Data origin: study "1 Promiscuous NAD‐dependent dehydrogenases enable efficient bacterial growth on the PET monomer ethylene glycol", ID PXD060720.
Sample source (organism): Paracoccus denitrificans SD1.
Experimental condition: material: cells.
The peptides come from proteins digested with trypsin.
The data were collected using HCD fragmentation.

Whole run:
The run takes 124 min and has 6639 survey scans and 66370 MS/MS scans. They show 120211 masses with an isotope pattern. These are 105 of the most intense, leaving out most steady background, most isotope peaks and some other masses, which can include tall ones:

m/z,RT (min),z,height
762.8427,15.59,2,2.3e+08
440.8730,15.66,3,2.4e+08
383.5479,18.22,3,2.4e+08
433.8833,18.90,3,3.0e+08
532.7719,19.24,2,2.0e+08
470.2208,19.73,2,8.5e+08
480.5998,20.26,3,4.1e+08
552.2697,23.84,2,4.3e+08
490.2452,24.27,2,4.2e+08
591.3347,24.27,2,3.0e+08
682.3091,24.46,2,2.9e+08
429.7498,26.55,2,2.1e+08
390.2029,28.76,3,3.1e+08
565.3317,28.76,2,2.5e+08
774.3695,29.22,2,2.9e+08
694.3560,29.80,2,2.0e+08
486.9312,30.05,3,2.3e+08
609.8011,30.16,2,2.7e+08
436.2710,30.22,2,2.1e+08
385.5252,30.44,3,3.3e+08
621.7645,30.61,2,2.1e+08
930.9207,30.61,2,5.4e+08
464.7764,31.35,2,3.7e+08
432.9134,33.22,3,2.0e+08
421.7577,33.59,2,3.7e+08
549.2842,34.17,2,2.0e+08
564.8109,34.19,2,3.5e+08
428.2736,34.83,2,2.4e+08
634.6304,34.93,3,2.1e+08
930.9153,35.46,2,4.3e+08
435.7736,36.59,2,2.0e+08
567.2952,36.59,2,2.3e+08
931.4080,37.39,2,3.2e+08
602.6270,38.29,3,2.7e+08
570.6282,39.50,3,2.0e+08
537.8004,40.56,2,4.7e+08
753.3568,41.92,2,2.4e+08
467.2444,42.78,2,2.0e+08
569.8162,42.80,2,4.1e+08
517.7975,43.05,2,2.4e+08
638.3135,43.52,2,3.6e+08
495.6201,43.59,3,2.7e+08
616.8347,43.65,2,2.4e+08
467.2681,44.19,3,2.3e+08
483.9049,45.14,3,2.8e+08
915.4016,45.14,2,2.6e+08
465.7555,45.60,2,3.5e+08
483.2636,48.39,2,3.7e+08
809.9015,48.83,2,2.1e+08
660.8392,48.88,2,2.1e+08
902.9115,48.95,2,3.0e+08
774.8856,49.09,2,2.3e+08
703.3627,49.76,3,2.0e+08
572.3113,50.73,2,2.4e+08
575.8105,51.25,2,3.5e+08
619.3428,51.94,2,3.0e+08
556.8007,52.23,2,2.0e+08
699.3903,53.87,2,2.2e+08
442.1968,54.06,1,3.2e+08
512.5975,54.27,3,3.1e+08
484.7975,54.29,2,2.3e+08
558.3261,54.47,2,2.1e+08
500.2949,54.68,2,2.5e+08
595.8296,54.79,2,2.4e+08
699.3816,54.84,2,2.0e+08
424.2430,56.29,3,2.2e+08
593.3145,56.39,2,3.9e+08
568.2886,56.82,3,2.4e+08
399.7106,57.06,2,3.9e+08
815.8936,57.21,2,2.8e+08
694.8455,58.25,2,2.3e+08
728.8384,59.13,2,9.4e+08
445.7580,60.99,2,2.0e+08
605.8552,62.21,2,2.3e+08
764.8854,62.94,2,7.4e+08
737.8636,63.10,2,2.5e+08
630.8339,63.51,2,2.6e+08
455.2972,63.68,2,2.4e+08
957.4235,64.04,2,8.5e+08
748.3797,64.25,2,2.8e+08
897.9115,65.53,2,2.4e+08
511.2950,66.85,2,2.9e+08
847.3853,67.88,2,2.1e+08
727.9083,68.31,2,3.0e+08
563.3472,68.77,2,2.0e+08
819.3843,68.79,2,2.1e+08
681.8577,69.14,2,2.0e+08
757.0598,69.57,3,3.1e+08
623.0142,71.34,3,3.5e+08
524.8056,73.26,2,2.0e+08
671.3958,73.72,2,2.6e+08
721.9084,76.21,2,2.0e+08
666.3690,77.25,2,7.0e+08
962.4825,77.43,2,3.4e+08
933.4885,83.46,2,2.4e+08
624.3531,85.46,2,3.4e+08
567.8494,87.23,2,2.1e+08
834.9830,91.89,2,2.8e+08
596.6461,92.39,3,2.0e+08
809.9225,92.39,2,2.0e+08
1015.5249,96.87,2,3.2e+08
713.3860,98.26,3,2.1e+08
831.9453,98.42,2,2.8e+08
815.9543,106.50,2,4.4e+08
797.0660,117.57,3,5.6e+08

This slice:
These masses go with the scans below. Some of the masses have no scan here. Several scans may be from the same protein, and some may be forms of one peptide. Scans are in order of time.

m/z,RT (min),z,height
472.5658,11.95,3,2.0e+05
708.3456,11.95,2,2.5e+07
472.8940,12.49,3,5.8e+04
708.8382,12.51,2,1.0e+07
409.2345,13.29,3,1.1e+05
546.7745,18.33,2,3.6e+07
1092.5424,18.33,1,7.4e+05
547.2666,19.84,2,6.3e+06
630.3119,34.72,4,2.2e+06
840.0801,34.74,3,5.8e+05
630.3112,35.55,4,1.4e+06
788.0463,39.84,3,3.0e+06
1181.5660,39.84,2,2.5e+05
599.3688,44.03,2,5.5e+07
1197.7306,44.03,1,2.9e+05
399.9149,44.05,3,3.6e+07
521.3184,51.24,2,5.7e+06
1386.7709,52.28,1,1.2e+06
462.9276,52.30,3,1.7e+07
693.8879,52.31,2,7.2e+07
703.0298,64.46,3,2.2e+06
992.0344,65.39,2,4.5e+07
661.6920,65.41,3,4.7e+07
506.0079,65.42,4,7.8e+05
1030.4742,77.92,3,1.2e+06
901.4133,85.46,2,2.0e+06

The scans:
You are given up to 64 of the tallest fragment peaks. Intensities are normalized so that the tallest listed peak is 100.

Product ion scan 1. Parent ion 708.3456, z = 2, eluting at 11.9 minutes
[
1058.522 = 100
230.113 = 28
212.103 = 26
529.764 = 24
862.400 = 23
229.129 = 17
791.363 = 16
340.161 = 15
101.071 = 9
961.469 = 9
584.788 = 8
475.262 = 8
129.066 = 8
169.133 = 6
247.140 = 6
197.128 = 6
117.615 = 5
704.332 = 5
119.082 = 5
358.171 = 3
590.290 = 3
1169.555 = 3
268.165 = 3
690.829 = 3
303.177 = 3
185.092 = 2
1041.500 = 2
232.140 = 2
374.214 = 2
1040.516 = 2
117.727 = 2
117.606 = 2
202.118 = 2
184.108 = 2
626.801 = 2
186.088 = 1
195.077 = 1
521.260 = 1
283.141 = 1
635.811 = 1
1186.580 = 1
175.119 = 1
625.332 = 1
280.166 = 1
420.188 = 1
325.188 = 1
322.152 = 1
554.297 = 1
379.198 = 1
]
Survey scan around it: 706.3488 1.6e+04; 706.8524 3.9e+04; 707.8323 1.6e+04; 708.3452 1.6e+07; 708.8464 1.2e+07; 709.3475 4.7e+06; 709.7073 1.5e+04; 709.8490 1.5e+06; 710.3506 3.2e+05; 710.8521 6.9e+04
What each peak is: 101.07: a2, 129.07: b2, 169.13: int. PV-CO, 175.12: y1, 197.13: int. PV, 202.12: a3, 212.10: b3-H2O, 230.11: b3, 232.14: y2, 268.17: int. PVA, 303.18: y3, 325.19: int. QPV, 340.16: b4-H2O, 358.17: b4, 374.21: y4, 475.26: y5, 529.76: y11++, 554.30: b6, 584.79: y12-H2O++, 590.29: y6, 625.33: b7, 704.33: y7, 791.36: y8, 862.40: y9, 961.47: y10, 1040.52: y11-H2O, 1041.50: y11-NH3, 1058.52: y11, 1169.56: y12-NH3, 1186.58: y12
Candidates, best first:
  GATQPVASNDTAAGR: high, 99%
Protein: OmpA/MotB domain protein (Pden_2875, A1B615)

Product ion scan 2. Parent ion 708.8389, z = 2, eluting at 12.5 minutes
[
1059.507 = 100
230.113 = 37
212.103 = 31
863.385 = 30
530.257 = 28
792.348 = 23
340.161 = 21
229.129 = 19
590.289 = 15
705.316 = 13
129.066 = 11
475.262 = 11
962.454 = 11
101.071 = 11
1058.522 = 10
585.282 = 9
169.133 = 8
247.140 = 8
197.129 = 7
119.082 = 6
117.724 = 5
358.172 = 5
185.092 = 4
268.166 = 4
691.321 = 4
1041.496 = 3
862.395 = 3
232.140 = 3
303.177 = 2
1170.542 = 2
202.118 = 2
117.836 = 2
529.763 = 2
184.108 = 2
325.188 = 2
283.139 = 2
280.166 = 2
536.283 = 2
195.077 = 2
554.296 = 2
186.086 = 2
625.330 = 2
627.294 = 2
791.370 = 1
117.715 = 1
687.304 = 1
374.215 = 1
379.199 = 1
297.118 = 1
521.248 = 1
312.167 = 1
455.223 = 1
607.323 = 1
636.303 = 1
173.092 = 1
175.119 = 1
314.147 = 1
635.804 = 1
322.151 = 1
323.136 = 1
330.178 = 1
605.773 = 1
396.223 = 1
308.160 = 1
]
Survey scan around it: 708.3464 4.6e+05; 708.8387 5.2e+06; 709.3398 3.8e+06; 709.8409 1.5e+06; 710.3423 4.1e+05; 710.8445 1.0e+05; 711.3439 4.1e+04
Relative to scan 1, this peptide measures about 0.99 Da heavier. The peaks in common include that scan's b6, b7, y1, y2, y3, y4, y5 and y6. Shifted by that mass: scan 1's y7 to 705.32, y8 to 792.35, y9 to 863.39, y10 to 962.45, y11 to 1059.51.
What each peak is: 101.07: a2, 129.07: b2, 169.13: int. PV-CO, 173.09: int. AT, 175.12: y1, 197.13: int. PV, 202.12: a3, 212.10: b3-H2O, 230.11: b3, 232.14: y2, 268.17: int. PVA, 303.18: y3, 325.19: int. QPV, 330.18: a4, 340.16: b4-H2O, 358.17: b4, 374.22: y4, 396.22: int. QPVA, 455.22: b5, 475.26: y5, 521.25: y11-H2O++, 530.26: y11++, 536.28: b6-H2O, 554.30: b6, 585.28: y12-H2O++, 590.29: y6, 607.32: b7-H2O, 625.33: b7, 635.80: y13-H2O++, 636.30: y13-NH3++, 687.30: y7-H2O, 705.32: y7, 792.35: y8, 863.39: y9, 962.45: y10, 1041.50: y11-H2O, 1059.51: y11, 1170.54: y12-NH3
Candidates, best first:
  GATQPVASN(deam)DTAAGR: high, 99%
Protein: OmpA/MotB domain protein (Pden_2875, A1B615)

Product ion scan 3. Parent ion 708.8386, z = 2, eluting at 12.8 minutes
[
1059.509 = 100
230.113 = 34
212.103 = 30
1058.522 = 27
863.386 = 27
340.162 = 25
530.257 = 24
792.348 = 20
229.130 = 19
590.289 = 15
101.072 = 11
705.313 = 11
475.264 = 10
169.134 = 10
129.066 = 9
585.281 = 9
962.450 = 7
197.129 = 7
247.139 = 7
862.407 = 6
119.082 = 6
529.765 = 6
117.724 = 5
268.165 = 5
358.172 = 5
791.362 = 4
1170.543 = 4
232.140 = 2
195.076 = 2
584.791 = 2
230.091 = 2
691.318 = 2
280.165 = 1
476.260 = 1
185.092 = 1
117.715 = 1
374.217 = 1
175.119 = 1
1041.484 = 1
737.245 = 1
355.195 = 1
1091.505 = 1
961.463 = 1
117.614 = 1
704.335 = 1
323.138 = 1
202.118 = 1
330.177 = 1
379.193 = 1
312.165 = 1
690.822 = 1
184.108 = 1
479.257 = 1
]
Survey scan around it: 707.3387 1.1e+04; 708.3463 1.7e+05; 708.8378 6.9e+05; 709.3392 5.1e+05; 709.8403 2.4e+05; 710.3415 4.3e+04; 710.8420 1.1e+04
The same precursor as scan 2 and at about the same time. The peaks in common include that scan's y5, y6, y7, y8, y9, y10, y11 and y11++.
What each peak is: 101.07: a2, 129.07: b2, 169.13: int. PV-CO, 175.12: y1, 197.13: int. PV, 202.12: a3, 212.10: b3-H2O, 230.11: b3, 232.14: y2, 268.17: int. PVA, 330.18: a4, 340.16: b4-H2O, 355.20: int. PVAS, 358.17: b4, 374.22: y4, 475.26: y5, 530.26: y11++, 585.28: y12-H2O++, 590.29: y6, 705.31: y7, 792.35: y8, 863.39: y9, 962.45: y10, 1059.51: y11, 1170.54: y12-NH3
Candidates, best first:
  GATQPVASN(deam)DTAAGR: high, 98%
Protein: OmpA/MotB domain protein (Pden_2875, A1B615)

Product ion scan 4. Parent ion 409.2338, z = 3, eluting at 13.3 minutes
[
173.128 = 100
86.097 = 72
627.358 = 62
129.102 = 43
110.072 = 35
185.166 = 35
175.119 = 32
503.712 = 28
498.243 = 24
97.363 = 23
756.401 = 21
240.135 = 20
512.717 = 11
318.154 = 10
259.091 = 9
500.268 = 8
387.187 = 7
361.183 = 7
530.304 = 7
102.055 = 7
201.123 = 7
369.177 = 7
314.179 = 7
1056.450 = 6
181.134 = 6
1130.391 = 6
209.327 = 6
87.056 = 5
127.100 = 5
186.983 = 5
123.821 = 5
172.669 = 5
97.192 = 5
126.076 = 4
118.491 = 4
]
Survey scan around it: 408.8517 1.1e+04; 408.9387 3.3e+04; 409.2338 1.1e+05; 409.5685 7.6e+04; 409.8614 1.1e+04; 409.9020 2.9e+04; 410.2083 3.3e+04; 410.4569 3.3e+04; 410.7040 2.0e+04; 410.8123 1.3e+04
What each peak is: 86.10: imm L/I, 102.06: imm E, 175.12: y1, 185.17: a2, 314.18: y6++, 369.18: int. EKE-H2O, 387.19: int. EKE, 500.27: int. IEKE, 530.30: y5, 627.36: y6, 756.40: y7
Candidates, best first:
  VIEKEPGAVQR: fairly high, 90%
Protein: Transcriptional regulator, XRE family (Pden_0485, A1AZA3)

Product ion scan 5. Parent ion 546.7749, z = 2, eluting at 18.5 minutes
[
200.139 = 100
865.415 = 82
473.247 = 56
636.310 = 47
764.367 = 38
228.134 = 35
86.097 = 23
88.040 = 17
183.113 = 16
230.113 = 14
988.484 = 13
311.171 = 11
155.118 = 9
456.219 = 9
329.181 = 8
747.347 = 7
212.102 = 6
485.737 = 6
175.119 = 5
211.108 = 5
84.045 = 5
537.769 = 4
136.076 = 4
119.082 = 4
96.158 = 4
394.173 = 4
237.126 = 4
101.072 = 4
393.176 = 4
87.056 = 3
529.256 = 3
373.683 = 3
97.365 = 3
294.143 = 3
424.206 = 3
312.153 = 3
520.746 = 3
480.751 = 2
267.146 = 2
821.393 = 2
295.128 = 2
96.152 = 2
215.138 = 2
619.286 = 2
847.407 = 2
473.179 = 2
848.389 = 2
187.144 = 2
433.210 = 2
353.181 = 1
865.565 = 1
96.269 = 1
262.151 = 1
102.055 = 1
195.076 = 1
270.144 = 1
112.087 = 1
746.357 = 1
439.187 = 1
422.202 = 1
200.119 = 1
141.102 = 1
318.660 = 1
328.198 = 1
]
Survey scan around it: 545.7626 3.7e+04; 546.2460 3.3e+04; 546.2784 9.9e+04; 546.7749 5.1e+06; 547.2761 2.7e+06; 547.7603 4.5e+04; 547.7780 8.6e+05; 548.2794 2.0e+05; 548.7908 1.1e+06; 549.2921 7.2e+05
What each peak is: 84.05: imm Q-NH3, 86.10: imm L/I, 87.06: a1, 101.07: imm Q, 112.09: imm R-NH3, 136.08: imm Y, 175.12: y1, 187.14: int. LT-CO, 200.14: a2, 211.11: b2-NH3, 212.10: int. PN, 215.14: int. LT, 228.13: b2, 230.11: int. TQ, 237.13: y4++, 262.15: y2, 311.17: b3-H2O, 312.15: b3-NH3, 318.66: y5++, 329.18: b3, 373.68: y6-H2O++, 393.18: int. TQY, 424.21: y7-H2O++, 433.21: y7++, 456.22: y4-NH3, 473.25: y4, 480.75: y8-H2O++, 537.77: precursor-H2O++, 619.29: y5-NH3, 636.31: y5, 746.36: y6-H2O, 747.35: y6-NH3, 764.37: y6, 847.41: y7-H2O, 848.39: y7-NH3, 865.42: y7
Candidates, best first:
  NLTQYPNSR: high, 99%
Protein: OmpA/MotB domain protein (Pden_2875, A1B615)

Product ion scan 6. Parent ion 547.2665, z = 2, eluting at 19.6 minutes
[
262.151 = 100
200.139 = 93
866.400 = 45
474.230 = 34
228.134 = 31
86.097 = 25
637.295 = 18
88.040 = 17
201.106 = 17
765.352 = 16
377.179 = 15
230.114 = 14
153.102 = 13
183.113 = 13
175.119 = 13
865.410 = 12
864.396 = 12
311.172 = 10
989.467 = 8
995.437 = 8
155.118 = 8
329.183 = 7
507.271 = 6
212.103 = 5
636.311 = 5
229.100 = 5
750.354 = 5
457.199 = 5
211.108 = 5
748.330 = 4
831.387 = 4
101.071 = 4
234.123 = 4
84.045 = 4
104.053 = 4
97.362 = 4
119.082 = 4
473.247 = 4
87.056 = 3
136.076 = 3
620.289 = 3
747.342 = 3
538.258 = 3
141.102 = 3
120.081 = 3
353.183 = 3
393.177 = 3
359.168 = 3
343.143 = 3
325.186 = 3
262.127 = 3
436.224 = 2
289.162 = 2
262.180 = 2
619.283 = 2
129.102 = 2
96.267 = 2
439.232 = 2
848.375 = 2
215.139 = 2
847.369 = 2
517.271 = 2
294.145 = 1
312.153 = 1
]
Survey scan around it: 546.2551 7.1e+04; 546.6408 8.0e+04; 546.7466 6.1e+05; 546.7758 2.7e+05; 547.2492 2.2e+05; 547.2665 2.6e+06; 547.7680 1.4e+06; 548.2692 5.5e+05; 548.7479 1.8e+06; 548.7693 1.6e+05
Against scan 5, the neutral mass is about 0.98 Da heavier. Recurring here: scan 5's b2, b3, y1 and y2. Shifted by that mass: that scan's y4 to 474.23, y5 to 637.30, y6 to 765.35, y7 to 866.40.
What each peak is: 84.05: imm Q-NH3, 86.10: imm L/I, 87.06: a1, 101.07: imm Q, 136.08: imm Y, 175.12: y1, 200.14: a2, 211.11: b2-NH3, 212.10: int. TQ-H2O, 215.14: int. LT, 228.13: b2, 230.11: int. TQ, 262.15: y2, 311.17: b3-H2O, 312.15: b3-NH3, 329.18: b3, 359.17: y3-H2O, 377.18: y3, 393.18: int. TQY, 439.23: b4-H2O, 474.23: y4, 538.26: precursor-H2O++, 619.28: y5-H2O, 637.30: y5, 747.34: y6-H2O, 748.33: y6-NH3, 765.35: y6, 866.40: y7
Candidates, best first:
  NLTQYPN(deam)SR: high, 99%
Protein: OmpA/MotB domain protein (Pden_2875, A1B615)

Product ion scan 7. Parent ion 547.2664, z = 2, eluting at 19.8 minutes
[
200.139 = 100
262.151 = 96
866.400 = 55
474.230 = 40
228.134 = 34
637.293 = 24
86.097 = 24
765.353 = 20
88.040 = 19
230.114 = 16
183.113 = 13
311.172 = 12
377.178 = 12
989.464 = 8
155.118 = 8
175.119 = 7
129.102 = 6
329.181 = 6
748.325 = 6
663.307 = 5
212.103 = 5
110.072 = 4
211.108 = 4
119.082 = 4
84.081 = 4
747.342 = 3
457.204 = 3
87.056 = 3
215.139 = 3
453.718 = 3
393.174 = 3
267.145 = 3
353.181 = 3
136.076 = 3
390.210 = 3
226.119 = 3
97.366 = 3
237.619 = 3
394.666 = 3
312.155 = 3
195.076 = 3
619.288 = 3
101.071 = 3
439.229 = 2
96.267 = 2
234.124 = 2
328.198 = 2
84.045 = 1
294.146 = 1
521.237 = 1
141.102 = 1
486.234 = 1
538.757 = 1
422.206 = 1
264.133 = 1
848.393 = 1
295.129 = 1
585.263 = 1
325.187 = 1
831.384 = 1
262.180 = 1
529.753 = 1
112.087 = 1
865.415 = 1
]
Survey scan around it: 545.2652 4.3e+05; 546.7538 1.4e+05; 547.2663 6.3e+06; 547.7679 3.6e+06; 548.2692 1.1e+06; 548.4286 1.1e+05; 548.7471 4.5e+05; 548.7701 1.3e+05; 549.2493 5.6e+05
Same precursor as scan 6 and at about the same time. Recurring here: that scan's b3, y1, y2, y3, y4, y5, y6 and y7.
What each peak is: 84.05: imm Q-NH3, 86.10: imm L/I, 87.06: a1, 101.07: imm Q, 112.09: imm R-NH3, 136.08: imm Y, 175.12: y1, 200.14: a2, 211.11: b2-NH3, 212.10: int. TQ-H2O, 215.14: int. LT, 228.13: b2, 230.11: int. TQ, 237.62: y4++, 262.15: y2, 311.17: b3-H2O, 312.16: b3-NH3, 329.18: b3, 377.18: y3, 393.17: int. TQY, 439.23: b4-H2O, 457.20: y4-NH3, 474.23: y4, 538.76: precursor-NH3++, 619.29: y5-H2O, 637.29: y5, 747.34: y6-H2O, 748.33: y6-NH3, 765.35: y6, 848.39: y7-H2O, 866.40: y7
Candidates, best first:
  NLTQYPN(deam)SR: high, 99%
Protein: OmpA/MotB domain protein (Pden_2875, A1B615)

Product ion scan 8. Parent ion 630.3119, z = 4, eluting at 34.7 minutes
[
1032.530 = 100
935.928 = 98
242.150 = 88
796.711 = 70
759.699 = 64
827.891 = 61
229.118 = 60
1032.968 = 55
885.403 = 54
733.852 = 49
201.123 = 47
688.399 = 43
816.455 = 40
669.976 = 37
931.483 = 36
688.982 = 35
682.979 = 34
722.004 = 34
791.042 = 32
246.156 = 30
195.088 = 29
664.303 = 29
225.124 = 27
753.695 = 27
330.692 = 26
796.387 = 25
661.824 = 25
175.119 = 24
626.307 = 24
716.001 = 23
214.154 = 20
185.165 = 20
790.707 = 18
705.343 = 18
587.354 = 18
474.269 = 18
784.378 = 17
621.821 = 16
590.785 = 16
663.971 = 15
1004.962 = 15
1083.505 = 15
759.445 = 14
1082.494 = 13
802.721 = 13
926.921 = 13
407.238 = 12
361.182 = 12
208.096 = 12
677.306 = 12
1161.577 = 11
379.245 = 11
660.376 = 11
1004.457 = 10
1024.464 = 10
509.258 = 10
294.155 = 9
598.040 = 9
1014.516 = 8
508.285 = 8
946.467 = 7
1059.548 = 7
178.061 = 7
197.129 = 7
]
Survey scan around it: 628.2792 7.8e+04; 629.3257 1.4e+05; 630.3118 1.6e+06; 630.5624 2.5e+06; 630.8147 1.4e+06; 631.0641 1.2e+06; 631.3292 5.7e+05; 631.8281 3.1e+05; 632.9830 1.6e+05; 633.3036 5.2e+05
What each peak is: 175.12: y1, 195.09: int. GH, 201.12: int. LS, 214.15: a2, 225.12: b2-NH3, 229.12: int. DL, 242.15: b2, 294.16: int. VGH, 330.69: y5++, 407.24: int. IVGH, 509.26: y8++, 590.79: y9++, 626.31: y10++, 660.38: y5, 661.82: y11++, 669.98: y18+++, 688.98: y19+++, 705.34: y12++, 722.00: y20+++, 733.85: y13++, 759.70: y21+++, 784.38: y14++, 827.89: y15++, 885.40: y16++, 926.92: y17-H2O++, 935.93: y17++, 1004.46: y18++, 1004.96: y18++ isotope, 1024.46: y19-NH3++, 1032.97: y19++, 1082.49: y20++
Candidates, best first:
  IQIVGHTDSTGSAAYNQDLSERR: high, 99%
Protein: OmpA/MotB domain protein (Pden_2875, A1B615)

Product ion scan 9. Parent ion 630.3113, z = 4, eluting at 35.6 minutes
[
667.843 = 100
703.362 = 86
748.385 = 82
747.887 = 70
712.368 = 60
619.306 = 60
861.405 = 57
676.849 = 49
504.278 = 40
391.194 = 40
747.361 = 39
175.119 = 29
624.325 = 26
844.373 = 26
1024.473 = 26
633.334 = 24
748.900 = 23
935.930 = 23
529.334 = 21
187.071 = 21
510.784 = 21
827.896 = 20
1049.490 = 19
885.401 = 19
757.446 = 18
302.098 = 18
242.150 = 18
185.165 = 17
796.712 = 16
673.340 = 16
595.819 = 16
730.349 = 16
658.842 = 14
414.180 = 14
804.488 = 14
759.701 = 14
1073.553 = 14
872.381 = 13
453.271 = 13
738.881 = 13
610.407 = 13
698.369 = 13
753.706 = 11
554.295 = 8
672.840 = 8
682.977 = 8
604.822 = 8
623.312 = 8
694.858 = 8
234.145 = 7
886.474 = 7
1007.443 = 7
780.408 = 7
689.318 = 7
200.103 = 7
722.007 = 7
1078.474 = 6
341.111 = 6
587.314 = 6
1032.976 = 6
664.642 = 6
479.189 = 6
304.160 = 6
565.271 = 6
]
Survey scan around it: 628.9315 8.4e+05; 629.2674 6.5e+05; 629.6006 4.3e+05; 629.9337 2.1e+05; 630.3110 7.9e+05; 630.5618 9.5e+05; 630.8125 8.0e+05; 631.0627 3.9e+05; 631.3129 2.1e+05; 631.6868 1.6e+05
What each peak is: 175.12: y1, 242.15: int. IQ, 304.16: y2, 391.19: y3, 453.27: b8++, 504.28: y4, 510.78: b9++, 554.30: b10++, 595.82: b11-H2O++, 604.82: b11++, 610.41: b5, 619.31: y5, 624.33: b12-H2O++, 633.33: b12++, 667.84: b13-H2O++, 676.85: b13++, 703.36: b14-H2O++, 712.37: b14++, 738.88: b15-H2O++, 747.36: y6, 747.89: b15++, 748.39: b15++ isotope, 804.49: b7, 844.37: y7-NH3, 861.41: y7, 1007.44: y8-NH3, 1024.47: y8, 1078.47: y9-NH3
Candidates, best first:
  RIQIVGHTDSTGSAAYNQDLSER: high, 99%
Protein: OmpA/MotB domain protein (Pden_2875, A1B615)

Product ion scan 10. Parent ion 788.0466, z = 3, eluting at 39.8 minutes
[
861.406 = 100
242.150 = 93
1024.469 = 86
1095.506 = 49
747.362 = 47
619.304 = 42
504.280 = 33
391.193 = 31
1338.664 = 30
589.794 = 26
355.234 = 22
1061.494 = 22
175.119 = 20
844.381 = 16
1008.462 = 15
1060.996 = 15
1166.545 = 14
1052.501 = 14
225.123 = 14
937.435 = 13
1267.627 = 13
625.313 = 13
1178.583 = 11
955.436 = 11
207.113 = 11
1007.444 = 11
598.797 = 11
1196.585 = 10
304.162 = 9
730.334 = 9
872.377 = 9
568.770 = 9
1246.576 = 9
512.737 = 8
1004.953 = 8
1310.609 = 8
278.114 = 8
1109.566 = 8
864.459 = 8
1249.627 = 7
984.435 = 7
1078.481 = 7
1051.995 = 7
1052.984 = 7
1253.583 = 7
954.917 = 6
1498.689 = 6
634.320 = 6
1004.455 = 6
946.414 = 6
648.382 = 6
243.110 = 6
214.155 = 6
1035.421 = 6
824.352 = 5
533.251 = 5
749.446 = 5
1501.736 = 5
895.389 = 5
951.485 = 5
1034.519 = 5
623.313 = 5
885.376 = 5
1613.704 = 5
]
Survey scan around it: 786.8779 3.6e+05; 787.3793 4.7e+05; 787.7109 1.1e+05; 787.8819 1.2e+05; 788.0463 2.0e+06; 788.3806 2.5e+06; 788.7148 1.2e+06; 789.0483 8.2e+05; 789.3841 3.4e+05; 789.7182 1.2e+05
Relative to scan 9, this peptide measures about 156.10 Da lighter. Shared peaks include scan 9's y1, y2, y3, y4, y5, y6, y7 and y8. Shifted by that mass, divided by the ion's charge: that scan's b7 to 648.38 (b6 here), b13++ to 598.80 (b12++ here), b14++ to 634.32 (b13++ here).
What each peak is: 175.12: y1, 214.16: a2, 225.12: b2-NH3, 242.15: b2, 243.11: int. NQ, 278.11: int. YN, 304.16: y2, 355.23: b3, 391.19: y3, 504.28: y4, 512.74: y8++, 589.79: b12-H2O++, 598.80: b12++, 619.30: y5, 625.31: b13-H2O++, 634.32: b13++, 648.38: b6, 730.33: y6-NH3, 747.36: y6, 844.38: y7-NH3, 861.41: y7, 864.46: b8, 946.41: y18-NH3++, 951.49: b9, 954.92: y18++, 1004.46: y19++, 1004.95: y19++ isotope, 1007.44: y8-NH3, 1024.47: y8, 1034.52: b10-H2O, 1052.00: y20-H2O++, 1052.50: y20-H2O++ isotope, 1061.00: y20++, 1061.49: y20++ isotope, 1078.48: y9-NH3, 1095.51: y9, 1109.57: b11, 1166.55: y10, 1178.58: b12-H2O, 1196.59: b12, 1249.63: b13-H2O, 1253.58: y11, 1267.63: b13, 1310.61: y12, 1338.66: b14, 1498.69: y14, 1501.74: b15, 1613.70: y15
Candidates, best first:
  IQIVGHTDSTGSAAYNQDLSER: high, 99%
Protein: OmpA/MotB domain protein (Pden_2875, A1B615)

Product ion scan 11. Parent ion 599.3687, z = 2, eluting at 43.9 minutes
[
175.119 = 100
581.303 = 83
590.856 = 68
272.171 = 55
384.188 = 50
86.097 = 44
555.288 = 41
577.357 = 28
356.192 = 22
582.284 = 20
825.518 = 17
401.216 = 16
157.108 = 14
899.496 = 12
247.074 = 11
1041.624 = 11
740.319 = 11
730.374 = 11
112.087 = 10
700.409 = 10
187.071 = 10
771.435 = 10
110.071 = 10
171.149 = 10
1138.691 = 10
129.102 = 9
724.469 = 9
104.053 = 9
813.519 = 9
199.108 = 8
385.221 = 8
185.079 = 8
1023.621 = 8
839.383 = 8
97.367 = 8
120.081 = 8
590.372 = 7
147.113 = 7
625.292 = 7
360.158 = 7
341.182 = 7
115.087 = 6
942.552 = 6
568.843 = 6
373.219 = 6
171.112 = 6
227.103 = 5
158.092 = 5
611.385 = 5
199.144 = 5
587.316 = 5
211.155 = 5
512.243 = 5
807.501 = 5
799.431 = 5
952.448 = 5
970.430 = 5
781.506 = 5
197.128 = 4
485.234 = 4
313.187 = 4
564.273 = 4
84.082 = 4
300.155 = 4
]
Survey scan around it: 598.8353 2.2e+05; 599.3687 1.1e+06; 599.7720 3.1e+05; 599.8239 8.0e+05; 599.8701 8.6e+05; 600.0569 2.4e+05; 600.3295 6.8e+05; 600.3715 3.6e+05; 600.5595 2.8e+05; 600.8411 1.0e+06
What each peak is: 86.10: imm L/I, 112.09: imm R-NH3, 157.11: y1-H2O, 158.09: y1-NH3, 175.12: y1, 300.16: int. TPT, 356.19: y3-NH3, 373.22: y3, 385.22: b3, 590.86: precursor-NH3++, 611.39: b5, 724.47: b6, 807.50: b7-H2O, 813.52: y7, 825.52: b7, 942.55: y8, 1023.62: b9, 1041.62: y9
Candidates, best first:
  RVEILITPTR: high, 99%
Protein: OmpA/MotB domain protein (Pden_2875, A1B615)
Another precursor seems to contribute: MDLVDYSAER/2 at m/z 599.77, with 247.07: b2, 360.16: b3, 625.29: y5, 740.32: y6, 839.38: y7

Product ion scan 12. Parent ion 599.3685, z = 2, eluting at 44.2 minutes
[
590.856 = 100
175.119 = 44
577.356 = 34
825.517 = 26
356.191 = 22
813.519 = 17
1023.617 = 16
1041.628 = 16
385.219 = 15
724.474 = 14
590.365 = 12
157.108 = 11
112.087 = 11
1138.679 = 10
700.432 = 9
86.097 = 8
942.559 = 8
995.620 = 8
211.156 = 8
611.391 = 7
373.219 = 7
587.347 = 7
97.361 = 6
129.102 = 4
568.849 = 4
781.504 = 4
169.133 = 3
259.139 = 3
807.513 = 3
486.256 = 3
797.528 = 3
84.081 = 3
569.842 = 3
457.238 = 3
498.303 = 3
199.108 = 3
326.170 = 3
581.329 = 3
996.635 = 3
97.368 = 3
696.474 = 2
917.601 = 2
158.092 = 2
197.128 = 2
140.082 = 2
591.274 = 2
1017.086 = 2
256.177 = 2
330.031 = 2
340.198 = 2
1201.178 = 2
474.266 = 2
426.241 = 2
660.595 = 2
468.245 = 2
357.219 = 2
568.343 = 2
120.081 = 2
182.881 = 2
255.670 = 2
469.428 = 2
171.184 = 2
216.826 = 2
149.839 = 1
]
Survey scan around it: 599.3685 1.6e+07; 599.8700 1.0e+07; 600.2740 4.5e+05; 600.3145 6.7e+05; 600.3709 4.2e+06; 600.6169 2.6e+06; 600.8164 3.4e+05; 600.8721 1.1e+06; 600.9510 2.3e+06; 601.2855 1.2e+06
Same precursor as scan 11 and at about the same time. Shared peaks include scan 11's b6, b7, b9, y1, y3, y7, y8 and y9.
What each peak is: 86.10: imm L/I, 112.09: imm R-NH3, 157.11: y1-H2O, 158.09: y1-NH3, 175.12: y1, 199.11: int. TP, 256.18: b2, 259.14: y2-NH3, 356.19: y3-NH3, 373.22: y3, 385.22: b3, 457.24: y4-NH3, 474.27: y4, 498.30: b4, 587.35: y5, 590.37: precursor-H2O++, 590.86: precursor-NH3++, 611.39: b5, 696.47: a6, 700.43: y6, 724.47: b6, 797.53: a7, 807.51: b7-H2O, 813.52: y7, 825.52: b7, 942.56: y8, 995.62: a9, 1023.62: b9, 1041.63: y9
Candidates, best first:
  RVEILITPTR: high, 99%
Protein: OmpA/MotB domain protein (Pden_2875, A1B615)

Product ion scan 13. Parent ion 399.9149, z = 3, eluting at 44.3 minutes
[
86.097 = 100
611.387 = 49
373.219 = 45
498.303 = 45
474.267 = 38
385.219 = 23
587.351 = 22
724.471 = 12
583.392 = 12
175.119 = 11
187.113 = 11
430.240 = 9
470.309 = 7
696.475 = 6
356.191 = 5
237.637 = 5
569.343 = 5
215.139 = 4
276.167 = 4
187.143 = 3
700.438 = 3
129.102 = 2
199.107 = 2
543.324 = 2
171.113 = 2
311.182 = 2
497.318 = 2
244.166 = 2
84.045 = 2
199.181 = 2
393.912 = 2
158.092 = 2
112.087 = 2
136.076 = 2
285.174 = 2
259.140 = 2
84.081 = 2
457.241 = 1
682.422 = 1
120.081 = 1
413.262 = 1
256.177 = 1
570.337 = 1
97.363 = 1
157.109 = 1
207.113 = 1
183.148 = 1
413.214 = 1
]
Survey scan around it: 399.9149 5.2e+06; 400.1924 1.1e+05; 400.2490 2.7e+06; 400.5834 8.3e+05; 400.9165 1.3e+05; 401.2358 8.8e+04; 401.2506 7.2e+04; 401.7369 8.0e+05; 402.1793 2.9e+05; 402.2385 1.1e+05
The same neutral mass as scan 11, at another charge and at about the same time. Shared peaks include that scan's b3, b5, b6, y1 and y3.
What each peak is: 84.05: imm E-H2O, 86.10: imm L/I, 112.09: imm R-NH3, 157.11: y1-H2O, 158.09: y1-NH3, 171.11: int. TP-CO, 175.12: y1, 187.11: y3++, 187.14: int. IT-CO, 199.11: int. TP, 215.14: int. IT, 237.64: y4++, 256.18: b2, 259.14: y2-NH3, 276.17: y2, 285.17: y5-H2O++, 356.19: y3-NH3, 373.22: y3, 385.22: b3, 393.91: precursor-H2O+++, 413.26: b7++, 457.24: y4-NH3, 470.31: a4, 474.27: y4, 498.30: b4, 569.34: y5-H2O, 583.39: a5, 587.35: y5, 611.39: b5, 682.42: y6-H2O, 696.48: a6, 700.44: y6, 724.47: b6
Candidates, best first:
  RVEILITPTR: high, 99%
Protein: OmpA/MotB domain protein (Pden_2875, A1B615)

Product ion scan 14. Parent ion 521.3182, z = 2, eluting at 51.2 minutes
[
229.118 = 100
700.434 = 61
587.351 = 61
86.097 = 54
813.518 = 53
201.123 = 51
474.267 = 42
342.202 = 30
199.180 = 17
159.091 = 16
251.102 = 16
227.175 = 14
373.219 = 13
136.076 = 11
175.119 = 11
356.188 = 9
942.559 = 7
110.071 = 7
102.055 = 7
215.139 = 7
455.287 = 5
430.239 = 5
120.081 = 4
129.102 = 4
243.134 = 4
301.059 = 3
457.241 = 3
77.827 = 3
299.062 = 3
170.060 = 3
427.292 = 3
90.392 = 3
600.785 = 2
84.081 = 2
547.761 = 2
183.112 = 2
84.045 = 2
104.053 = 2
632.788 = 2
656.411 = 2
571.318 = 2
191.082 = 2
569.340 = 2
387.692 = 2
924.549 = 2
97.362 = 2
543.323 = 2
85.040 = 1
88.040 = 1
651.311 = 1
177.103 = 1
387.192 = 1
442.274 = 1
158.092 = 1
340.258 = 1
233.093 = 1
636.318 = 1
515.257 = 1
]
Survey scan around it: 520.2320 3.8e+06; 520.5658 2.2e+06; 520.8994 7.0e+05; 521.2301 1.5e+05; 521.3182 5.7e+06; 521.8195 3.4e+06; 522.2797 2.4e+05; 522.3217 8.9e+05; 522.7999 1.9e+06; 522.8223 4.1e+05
Against scan 12, the neutral mass is about 156.10 Da lighter. Recurring here: that scan's y1, y3, y4, y5, y6, y7 and y8. Moved by the same mass: scan 12's b3 to 229.12 (b2 here), b4 to 342.20 (b3 here), b5 to 455.29 (b4 here).
What each peak is: 84.05: imm E-H2O, 86.10: imm L/I, 102.06: imm E, 158.09: y1-NH3, 175.12: y1, 199.18: int. IL-CO, 201.12: a2, 215.14: int. IT, 227.18: int. IL, 229.12: b2, 243.13: int. EI, 340.26: int. ILI, 342.20: b3, 373.22: y3, 427.29: a4, 455.29: b4, 457.24: y4-NH3, 474.27: y4, 569.34: y5-H2O, 587.35: y5, 700.43: y6, 813.52: y7, 924.55: y8-H2O, 942.56: y8
Candidates, best first:
  VEILITPTR: high, 99%
Protein: OmpA/MotB domain protein (Pden_2875, A1B615)

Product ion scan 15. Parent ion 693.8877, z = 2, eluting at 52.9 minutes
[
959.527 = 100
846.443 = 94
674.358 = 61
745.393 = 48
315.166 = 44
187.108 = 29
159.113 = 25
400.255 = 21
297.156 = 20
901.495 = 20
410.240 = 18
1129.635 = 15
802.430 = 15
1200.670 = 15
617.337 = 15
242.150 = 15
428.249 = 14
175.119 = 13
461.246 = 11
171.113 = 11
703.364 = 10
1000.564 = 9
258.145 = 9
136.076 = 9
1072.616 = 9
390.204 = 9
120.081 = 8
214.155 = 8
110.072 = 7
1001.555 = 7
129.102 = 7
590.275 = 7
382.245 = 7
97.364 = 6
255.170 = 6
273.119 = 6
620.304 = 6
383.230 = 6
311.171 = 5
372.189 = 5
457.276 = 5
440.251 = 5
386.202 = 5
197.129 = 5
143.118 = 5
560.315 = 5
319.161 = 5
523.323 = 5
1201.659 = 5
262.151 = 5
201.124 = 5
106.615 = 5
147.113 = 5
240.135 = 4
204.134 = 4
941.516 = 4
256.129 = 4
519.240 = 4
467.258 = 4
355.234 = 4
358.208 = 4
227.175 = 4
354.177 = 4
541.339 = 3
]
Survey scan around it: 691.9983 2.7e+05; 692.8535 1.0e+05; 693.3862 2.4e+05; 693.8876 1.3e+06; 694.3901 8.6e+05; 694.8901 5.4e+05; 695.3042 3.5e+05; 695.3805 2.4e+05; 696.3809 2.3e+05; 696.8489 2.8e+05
What each peak is: 143.12: int. VA-CO, 159.11: a2, 171.11: int. VA, 175.12: y1, 187.11: b2, 227.18: int. IL, 240.14: b3-H2O, 242.15: int. AGI, 258.15: b3, 262.15: y2, 297.16: b4-H2O, 315.17: b4, 355.23: int. AGIL, 386.20: int. VAQS, 400.26: a5, 410.24: b5-H2O, 428.25: b5, 461.25: y4, 523.32: b6-H2O, 541.34: b6, 560.32: y5, 617.34: y6, 674.36: y7, 745.39: y8, 846.44: y9, 941.52: y10-H2O, 959.53: y10, 1072.62: y11, 1129.64: y12, 1200.67: y13
Candidates, best first:
  SVAGILTAGGVAQSR: high, 99%
Protein: OmpA/MotB domain protein (Pden_2875, A1B615)

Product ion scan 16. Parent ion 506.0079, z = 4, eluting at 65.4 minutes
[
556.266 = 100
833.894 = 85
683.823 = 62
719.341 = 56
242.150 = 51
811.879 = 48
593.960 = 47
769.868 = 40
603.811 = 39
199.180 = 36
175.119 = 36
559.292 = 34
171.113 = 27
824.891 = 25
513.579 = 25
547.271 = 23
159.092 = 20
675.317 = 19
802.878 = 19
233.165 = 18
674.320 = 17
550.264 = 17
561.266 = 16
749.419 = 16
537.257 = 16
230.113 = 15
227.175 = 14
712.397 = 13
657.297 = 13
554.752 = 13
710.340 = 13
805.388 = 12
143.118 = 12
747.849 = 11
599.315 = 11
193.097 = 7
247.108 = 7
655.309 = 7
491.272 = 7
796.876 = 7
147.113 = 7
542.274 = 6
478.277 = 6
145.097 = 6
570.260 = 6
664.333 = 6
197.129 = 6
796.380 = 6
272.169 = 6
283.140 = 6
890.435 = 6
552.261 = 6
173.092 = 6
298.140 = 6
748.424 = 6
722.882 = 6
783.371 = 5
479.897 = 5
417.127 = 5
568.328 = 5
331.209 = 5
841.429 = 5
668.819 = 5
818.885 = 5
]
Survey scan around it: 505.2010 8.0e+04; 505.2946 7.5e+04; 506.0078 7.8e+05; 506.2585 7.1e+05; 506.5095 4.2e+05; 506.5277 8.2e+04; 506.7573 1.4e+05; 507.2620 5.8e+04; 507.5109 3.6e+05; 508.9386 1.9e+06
What each peak is: 143.12: int. IG-CO, 145.10: int. AT-CO, 171.11: int. IG, 173.09: int. AT, 175.12: y1, 199.18: int. II-CO, 227.18: int. II, 230.11: int. GAT, 242.15: b3, 559.29: y4, 570.26: y10++, 655.31: y12++, 683.82: y13++, 710.34: y14-H2O++, 712.40: b9, 719.34: y14++, 769.87: y15++, 796.38: y16-H2O++, 796.88: y16-NH3++, 805.39: y16++, 824.89: y17-H2O++, 833.89: y17++, 890.44: y18++
Candidates, best first:
  GAIIGATAGAVGGSILDQQQR and a calcium ion in place of two protons (+37.947 Da), position not fixed by the fragments: fairly high, 90%
Protein: OmpA/MotB domain protein (Pden_2875, A1B615)

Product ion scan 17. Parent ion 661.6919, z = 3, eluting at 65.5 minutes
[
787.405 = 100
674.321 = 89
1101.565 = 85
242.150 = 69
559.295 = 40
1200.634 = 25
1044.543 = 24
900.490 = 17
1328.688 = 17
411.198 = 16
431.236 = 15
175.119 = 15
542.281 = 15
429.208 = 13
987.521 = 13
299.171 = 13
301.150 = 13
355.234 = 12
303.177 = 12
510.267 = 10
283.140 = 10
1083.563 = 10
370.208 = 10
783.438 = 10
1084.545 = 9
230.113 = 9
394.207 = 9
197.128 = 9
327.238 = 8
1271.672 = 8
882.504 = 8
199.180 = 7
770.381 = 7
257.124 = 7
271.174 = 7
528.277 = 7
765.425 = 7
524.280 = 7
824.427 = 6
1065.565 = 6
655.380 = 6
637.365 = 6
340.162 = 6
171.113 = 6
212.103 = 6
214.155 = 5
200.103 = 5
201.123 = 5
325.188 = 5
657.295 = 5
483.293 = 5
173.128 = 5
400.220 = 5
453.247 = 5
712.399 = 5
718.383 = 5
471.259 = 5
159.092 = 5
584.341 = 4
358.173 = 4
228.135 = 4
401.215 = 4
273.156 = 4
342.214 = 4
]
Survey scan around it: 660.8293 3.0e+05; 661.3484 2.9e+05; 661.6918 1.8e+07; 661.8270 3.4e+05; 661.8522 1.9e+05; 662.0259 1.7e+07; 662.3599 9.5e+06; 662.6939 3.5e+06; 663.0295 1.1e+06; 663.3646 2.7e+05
Against scan 16, this peptide measures about 37.95 Da lighter. The peaks in common include that scan's b3, b9, y1 and y4.
What each peak is: 171.11: int. IG, 173.13: int. SI-CO, 175.12: y1, 200.10: int. AGA, 201.12: int. SI, 212.10: int. GAT-H2O, 214.16: a3, 228.14: int. GAV, 230.11: int. GAT, 242.15: b3, 257.12: int. QQ, 299.17: int. AGAV, 301.15: int. GATA, 303.18: y2, 327.24: a4, 355.23: b4, 394.21: y6++, 431.24: y3, 483.29: b6, 542.28: y10-H2O++, 559.30: y4, 584.34: b7, 637.37: b8-H2O, 655.38: b8, 657.30: y5-NH3, 674.32: y5, 712.40: b9, 765.43: b10-H2O, 770.38: y6-NH3, 783.44: b10, 787.41: y6, 882.50: b11, 900.49: y7, 987.52: y8, 1044.54: y9, 1065.57: b14-H2O, 1084.55: y10-NH3, 1101.57: y10, 1200.63: y11, 1271.67: y12, 1328.69: y13
Candidates, best first:
  GAIIGATAGAVGGSILDQQQR: high, 99%
Protein: OmpA/MotB domain protein (Pden_2875, A1B615)

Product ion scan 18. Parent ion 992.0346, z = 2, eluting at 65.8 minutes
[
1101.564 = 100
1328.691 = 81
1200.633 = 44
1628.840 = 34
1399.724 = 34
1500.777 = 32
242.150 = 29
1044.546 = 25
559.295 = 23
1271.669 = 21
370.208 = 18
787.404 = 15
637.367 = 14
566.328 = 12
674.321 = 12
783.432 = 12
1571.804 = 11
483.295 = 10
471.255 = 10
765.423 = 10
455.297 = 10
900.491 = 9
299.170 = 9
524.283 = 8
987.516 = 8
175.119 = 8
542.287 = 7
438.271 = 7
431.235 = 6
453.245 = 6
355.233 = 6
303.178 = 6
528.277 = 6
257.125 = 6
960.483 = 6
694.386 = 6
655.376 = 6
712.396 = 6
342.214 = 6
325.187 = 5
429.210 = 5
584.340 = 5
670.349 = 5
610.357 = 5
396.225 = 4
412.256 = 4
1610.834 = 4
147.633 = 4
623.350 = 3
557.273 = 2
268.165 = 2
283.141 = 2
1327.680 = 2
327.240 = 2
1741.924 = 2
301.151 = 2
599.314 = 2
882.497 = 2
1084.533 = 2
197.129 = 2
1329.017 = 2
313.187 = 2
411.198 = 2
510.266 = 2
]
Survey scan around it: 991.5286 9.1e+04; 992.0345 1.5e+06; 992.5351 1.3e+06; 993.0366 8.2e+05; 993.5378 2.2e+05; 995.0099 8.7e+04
Same neutral mass as scan 17, at another charge and at about the same time. Recurring here: that scan's y6, y7, y8, y9, y10, y11, y12 and y13.
What each peak is: 175.12: y1, 242.15: b3, 257.13: int. QQ, 299.17: int. AGAV, 301.15: int. GATA, 303.18: y2, 327.24: a4, 355.23: b4, 412.26: b5, 431.24: y3, 455.30: a6, 483.30: b6, 559.30: y4, 566.33: b7-H2O, 584.34: b7, 637.37: b8-H2O, 655.38: b8, 674.32: y5, 694.39: b9-H2O, 712.40: b9, 765.42: b10-H2O, 783.43: b10, 787.40: y6, 882.50: b11, 900.49: y7, 987.52: y8, 1044.55: y9, 1084.53: y10-NH3, 1101.56: y10, 1200.63: y11, 1271.67: y12, 1328.69: y13, 1399.72: y14, 1500.78: y15, 1571.80: y16, 1610.83: y17-H2O, 1628.84: y17, 1741.92: y18
Candidates, best first:
  GAIIGATAGAVGGSILDQQQR: high, 99%
Protein: OmpA/MotB domain protein (Pden_2875, A1B615)

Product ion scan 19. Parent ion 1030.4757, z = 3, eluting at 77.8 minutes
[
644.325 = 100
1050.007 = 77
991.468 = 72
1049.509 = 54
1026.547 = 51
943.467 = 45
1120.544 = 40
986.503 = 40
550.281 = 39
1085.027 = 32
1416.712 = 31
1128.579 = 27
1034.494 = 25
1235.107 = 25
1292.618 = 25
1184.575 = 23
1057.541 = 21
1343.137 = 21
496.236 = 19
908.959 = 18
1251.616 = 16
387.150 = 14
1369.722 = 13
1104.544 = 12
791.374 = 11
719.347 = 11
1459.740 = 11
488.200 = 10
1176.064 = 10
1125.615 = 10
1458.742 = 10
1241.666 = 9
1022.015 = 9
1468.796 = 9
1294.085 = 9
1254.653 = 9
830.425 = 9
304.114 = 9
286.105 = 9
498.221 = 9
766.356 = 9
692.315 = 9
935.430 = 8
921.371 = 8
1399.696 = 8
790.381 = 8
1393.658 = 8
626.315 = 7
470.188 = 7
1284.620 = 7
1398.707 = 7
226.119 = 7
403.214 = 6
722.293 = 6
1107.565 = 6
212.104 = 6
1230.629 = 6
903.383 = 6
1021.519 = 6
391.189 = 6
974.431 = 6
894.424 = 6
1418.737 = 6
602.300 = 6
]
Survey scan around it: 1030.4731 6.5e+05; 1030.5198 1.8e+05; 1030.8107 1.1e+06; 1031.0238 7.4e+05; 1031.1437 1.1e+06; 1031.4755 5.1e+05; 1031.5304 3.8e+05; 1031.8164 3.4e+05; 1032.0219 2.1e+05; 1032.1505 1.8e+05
What each peak is: nothing assigned
Candidates, best first: no confident match
Seems to contain ions of: KDPNFGFEVPVSVPGVEDK/2 at m/z 1030.52, with 644.33: y6, 830.43: y8, 935.43: b8, 1026.55: y10, 1034.49: b9, 1125.62: y11, 1254.65: y12, 1416.71: b13, 1458.74: y14

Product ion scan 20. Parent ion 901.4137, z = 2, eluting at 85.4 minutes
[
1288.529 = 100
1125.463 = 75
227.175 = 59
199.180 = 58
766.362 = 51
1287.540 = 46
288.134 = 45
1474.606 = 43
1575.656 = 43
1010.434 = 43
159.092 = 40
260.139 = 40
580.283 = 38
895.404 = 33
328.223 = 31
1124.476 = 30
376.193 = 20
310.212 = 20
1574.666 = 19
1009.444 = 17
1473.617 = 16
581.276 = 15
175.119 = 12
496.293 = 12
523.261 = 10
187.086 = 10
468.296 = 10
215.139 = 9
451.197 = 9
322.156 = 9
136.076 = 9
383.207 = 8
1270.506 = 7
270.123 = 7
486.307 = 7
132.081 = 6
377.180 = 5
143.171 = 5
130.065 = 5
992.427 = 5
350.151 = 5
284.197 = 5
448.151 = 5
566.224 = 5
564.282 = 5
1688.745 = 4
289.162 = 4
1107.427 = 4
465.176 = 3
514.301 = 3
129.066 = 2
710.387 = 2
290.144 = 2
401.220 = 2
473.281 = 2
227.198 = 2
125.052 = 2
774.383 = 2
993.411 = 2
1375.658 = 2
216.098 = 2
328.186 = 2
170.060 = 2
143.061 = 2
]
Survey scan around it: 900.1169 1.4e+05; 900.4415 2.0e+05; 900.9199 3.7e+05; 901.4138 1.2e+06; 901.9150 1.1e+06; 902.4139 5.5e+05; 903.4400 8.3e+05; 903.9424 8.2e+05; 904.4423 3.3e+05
What each peak is: 136.08: imm Y, 159.09: imm W, 175.12: y1, 199.18: a2, 215.14: int. LT, 227.18: b2, 260.14: int. TW-CO, 270.12: int. TW-H2O, 288.13: int. TW, 289.16: y2, 310.21: b3-H2O, 322.16: int. WY-CO, 328.22: b3, 350.15: int. WY, 376.19: y3, 383.21: int. LTW-H2O, 401.22: int. LTW, 451.20: int. TWY, 465.18: int. WYD, 486.31: a4, 496.29: b4-H2O, 514.30: b4, 523.26: y4, 564.28: int. LTWY, 566.22: int. TWYD, 580.28: y5, 766.36: y6, 774.38: b6-H2O, 895.40: y7, 992.43: y8-NH3, 1009.44: y8, 1124.48: y9, 1270.51: y10-NH3, 1287.54: y10, 1473.62: y11, 1574.67: y12, 1575.66: y12 isotope
Candidates, best first:
  ILTWYDNEWGFSNR with an M+1 precursor: fairly high, 90%
Protein: Glyceraldehyde-3-phosphate dehydrogenase (Pden_4465, A1BAI5)

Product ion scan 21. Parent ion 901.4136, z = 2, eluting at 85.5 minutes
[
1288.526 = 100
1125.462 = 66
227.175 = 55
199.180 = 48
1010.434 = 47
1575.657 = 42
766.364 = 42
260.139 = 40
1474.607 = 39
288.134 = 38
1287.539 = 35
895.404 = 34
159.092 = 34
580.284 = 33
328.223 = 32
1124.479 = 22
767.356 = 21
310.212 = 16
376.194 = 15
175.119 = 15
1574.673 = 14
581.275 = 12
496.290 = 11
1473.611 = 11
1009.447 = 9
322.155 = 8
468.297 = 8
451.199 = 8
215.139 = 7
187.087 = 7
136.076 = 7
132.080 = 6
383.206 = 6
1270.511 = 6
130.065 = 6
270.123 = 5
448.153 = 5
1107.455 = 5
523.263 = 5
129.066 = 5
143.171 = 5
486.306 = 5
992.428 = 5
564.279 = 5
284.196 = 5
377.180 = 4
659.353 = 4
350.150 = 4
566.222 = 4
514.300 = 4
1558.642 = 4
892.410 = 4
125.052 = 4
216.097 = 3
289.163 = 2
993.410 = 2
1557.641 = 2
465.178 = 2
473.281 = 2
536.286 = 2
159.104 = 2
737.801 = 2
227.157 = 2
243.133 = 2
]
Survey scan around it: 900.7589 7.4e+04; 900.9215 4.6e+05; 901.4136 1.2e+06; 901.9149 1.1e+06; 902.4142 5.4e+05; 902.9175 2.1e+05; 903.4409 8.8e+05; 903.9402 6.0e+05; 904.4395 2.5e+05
What each peak is: 136.08: imm Y, 159.09: imm W, 175.12: y1, 199.18: a2, 215.14: int. LT, 227.18: b2, 260.14: int. TW-CO, 270.12: int. TW-H2O, 288.13: int. TW, 289.16: y2, 310.21: b3-H2O, 322.16: int. WY-CO, 328.22: b3, 350.15: int. WY, 376.19: y3, 451.20: int. TWY, 465.18: int. WYD, 486.31: a4, 496.29: b4-H2O, 514.30: b4, 523.26: y4, 564.28: int. LTWY, 566.22: int. TWYD, 580.28: y5, 659.35: b5-H2O, 766.36: y6, 892.41: precursor-NH3++, 895.40: y7, 992.43: y8-NH3, 1009.45: y8, 1107.46: y9-NH3, 1124.48: y9, 1270.51: y10-NH3, 1287.54: y10, 1473.61: y11, 1474.61: y11 isotope, 1557.64: y12-NH3, 1558.64: y12-NH3 isotope, 1574.67: y12
Candidates, best first:
  ILTWYDNEWGFSNR with an M+1 precursor: fairly high, 90%
Protein: Glyceraldehyde-3-phosphate dehydrogenase (Pden_4465, A1BAI5)

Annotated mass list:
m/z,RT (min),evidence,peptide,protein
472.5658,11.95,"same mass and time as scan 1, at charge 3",GATQPVASNDTAAGR,OmpA/MotB domain protein (A1B615)
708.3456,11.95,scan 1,GATQPVASNDTAAGR,OmpA/MotB domain protein (A1B615)
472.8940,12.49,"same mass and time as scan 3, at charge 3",GATQPVASN(deam)DTAAGR,OmpA/MotB domain protein (A1B615)
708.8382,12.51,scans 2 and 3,GATQPVASN(deam)DTAAGR,OmpA/MotB domain protein (A1B615)
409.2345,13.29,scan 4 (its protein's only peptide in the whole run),VIEKEPGAVQR,"Transcriptional regulator, XRE family (A1AZA3) (rests on one peptide)"
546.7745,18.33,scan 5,NLTQYPNSR,OmpA/MotB domain protein (A1B615)
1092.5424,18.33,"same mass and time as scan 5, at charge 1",NLTQYPNSR,OmpA/MotB domain protein (A1B615)
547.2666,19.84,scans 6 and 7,NLTQYPN(deam)SR,OmpA/MotB domain protein (A1B615)
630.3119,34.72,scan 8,IQIVGHTDSTGSAAYNQDLSERR,OmpA/MotB domain protein (A1B615)
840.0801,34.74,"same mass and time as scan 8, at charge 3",IQIVGHTDSTGSAAYNQDLSERR,OmpA/MotB domain protein (A1B615)
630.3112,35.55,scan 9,RIQIVGHTDSTGSAAYNQDLSER,OmpA/MotB domain protein (A1B615)
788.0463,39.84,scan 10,IQIVGHTDSTGSAAYNQDLSER,OmpA/MotB domain protein (A1B615)
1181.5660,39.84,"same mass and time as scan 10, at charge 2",IQIVGHTDSTGSAAYNQDLSER,OmpA/MotB domain protein (A1B615)
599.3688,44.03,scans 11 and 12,RVEILITPTR,OmpA/MotB domain protein (A1B615)
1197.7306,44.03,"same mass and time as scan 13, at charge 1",RVEILITPTR,OmpA/MotB domain protein (A1B615)
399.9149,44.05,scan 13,RVEILITPTR,OmpA/MotB domain protein (A1B615)
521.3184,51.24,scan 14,VEILITPTR,OmpA/MotB domain protein (A1B615)
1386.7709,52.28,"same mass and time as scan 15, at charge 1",SVAGILTAGGVAQSR,OmpA/MotB domain protein (A1B615)
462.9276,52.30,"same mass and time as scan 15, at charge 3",SVAGILTAGGVAQSR,OmpA/MotB domain protein (A1B615)
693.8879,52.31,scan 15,SVAGILTAGGVAQSR,OmpA/MotB domain protein (A1B615)
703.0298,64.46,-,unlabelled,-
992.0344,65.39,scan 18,GAIIGATAGAVGGSILDQQQR,OmpA/MotB domain protein (A1B615)
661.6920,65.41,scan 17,GAIIGATAGAVGGSILDQQQR,OmpA/MotB domain protein (A1B615)
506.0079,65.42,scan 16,"GAIIGATAGAVGGSILDQQQR, carrying a calcium ion in place of two protons (+37.947 Da) at an undetermined site",OmpA/MotB domain protein (A1B615)
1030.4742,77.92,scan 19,unlabelled,-
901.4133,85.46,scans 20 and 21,ILTWYDNEWGFSNR with an M+1 precursor,Glyceraldehyde-3-phosphate dehydrogenase (A1BAI5)

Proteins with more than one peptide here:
- Scans 1, 2, 3, 5, 6, 7, 8, 9, 10, 11, 12, 13, 14, 15, 16, 17 and 18: 9 peptides of OmpA/MotB domain protein (Pden_2875, A1B615). These scans cover residues 61-81, 132-163, 166-180, 187-201 and 206-215 of its 215 residues.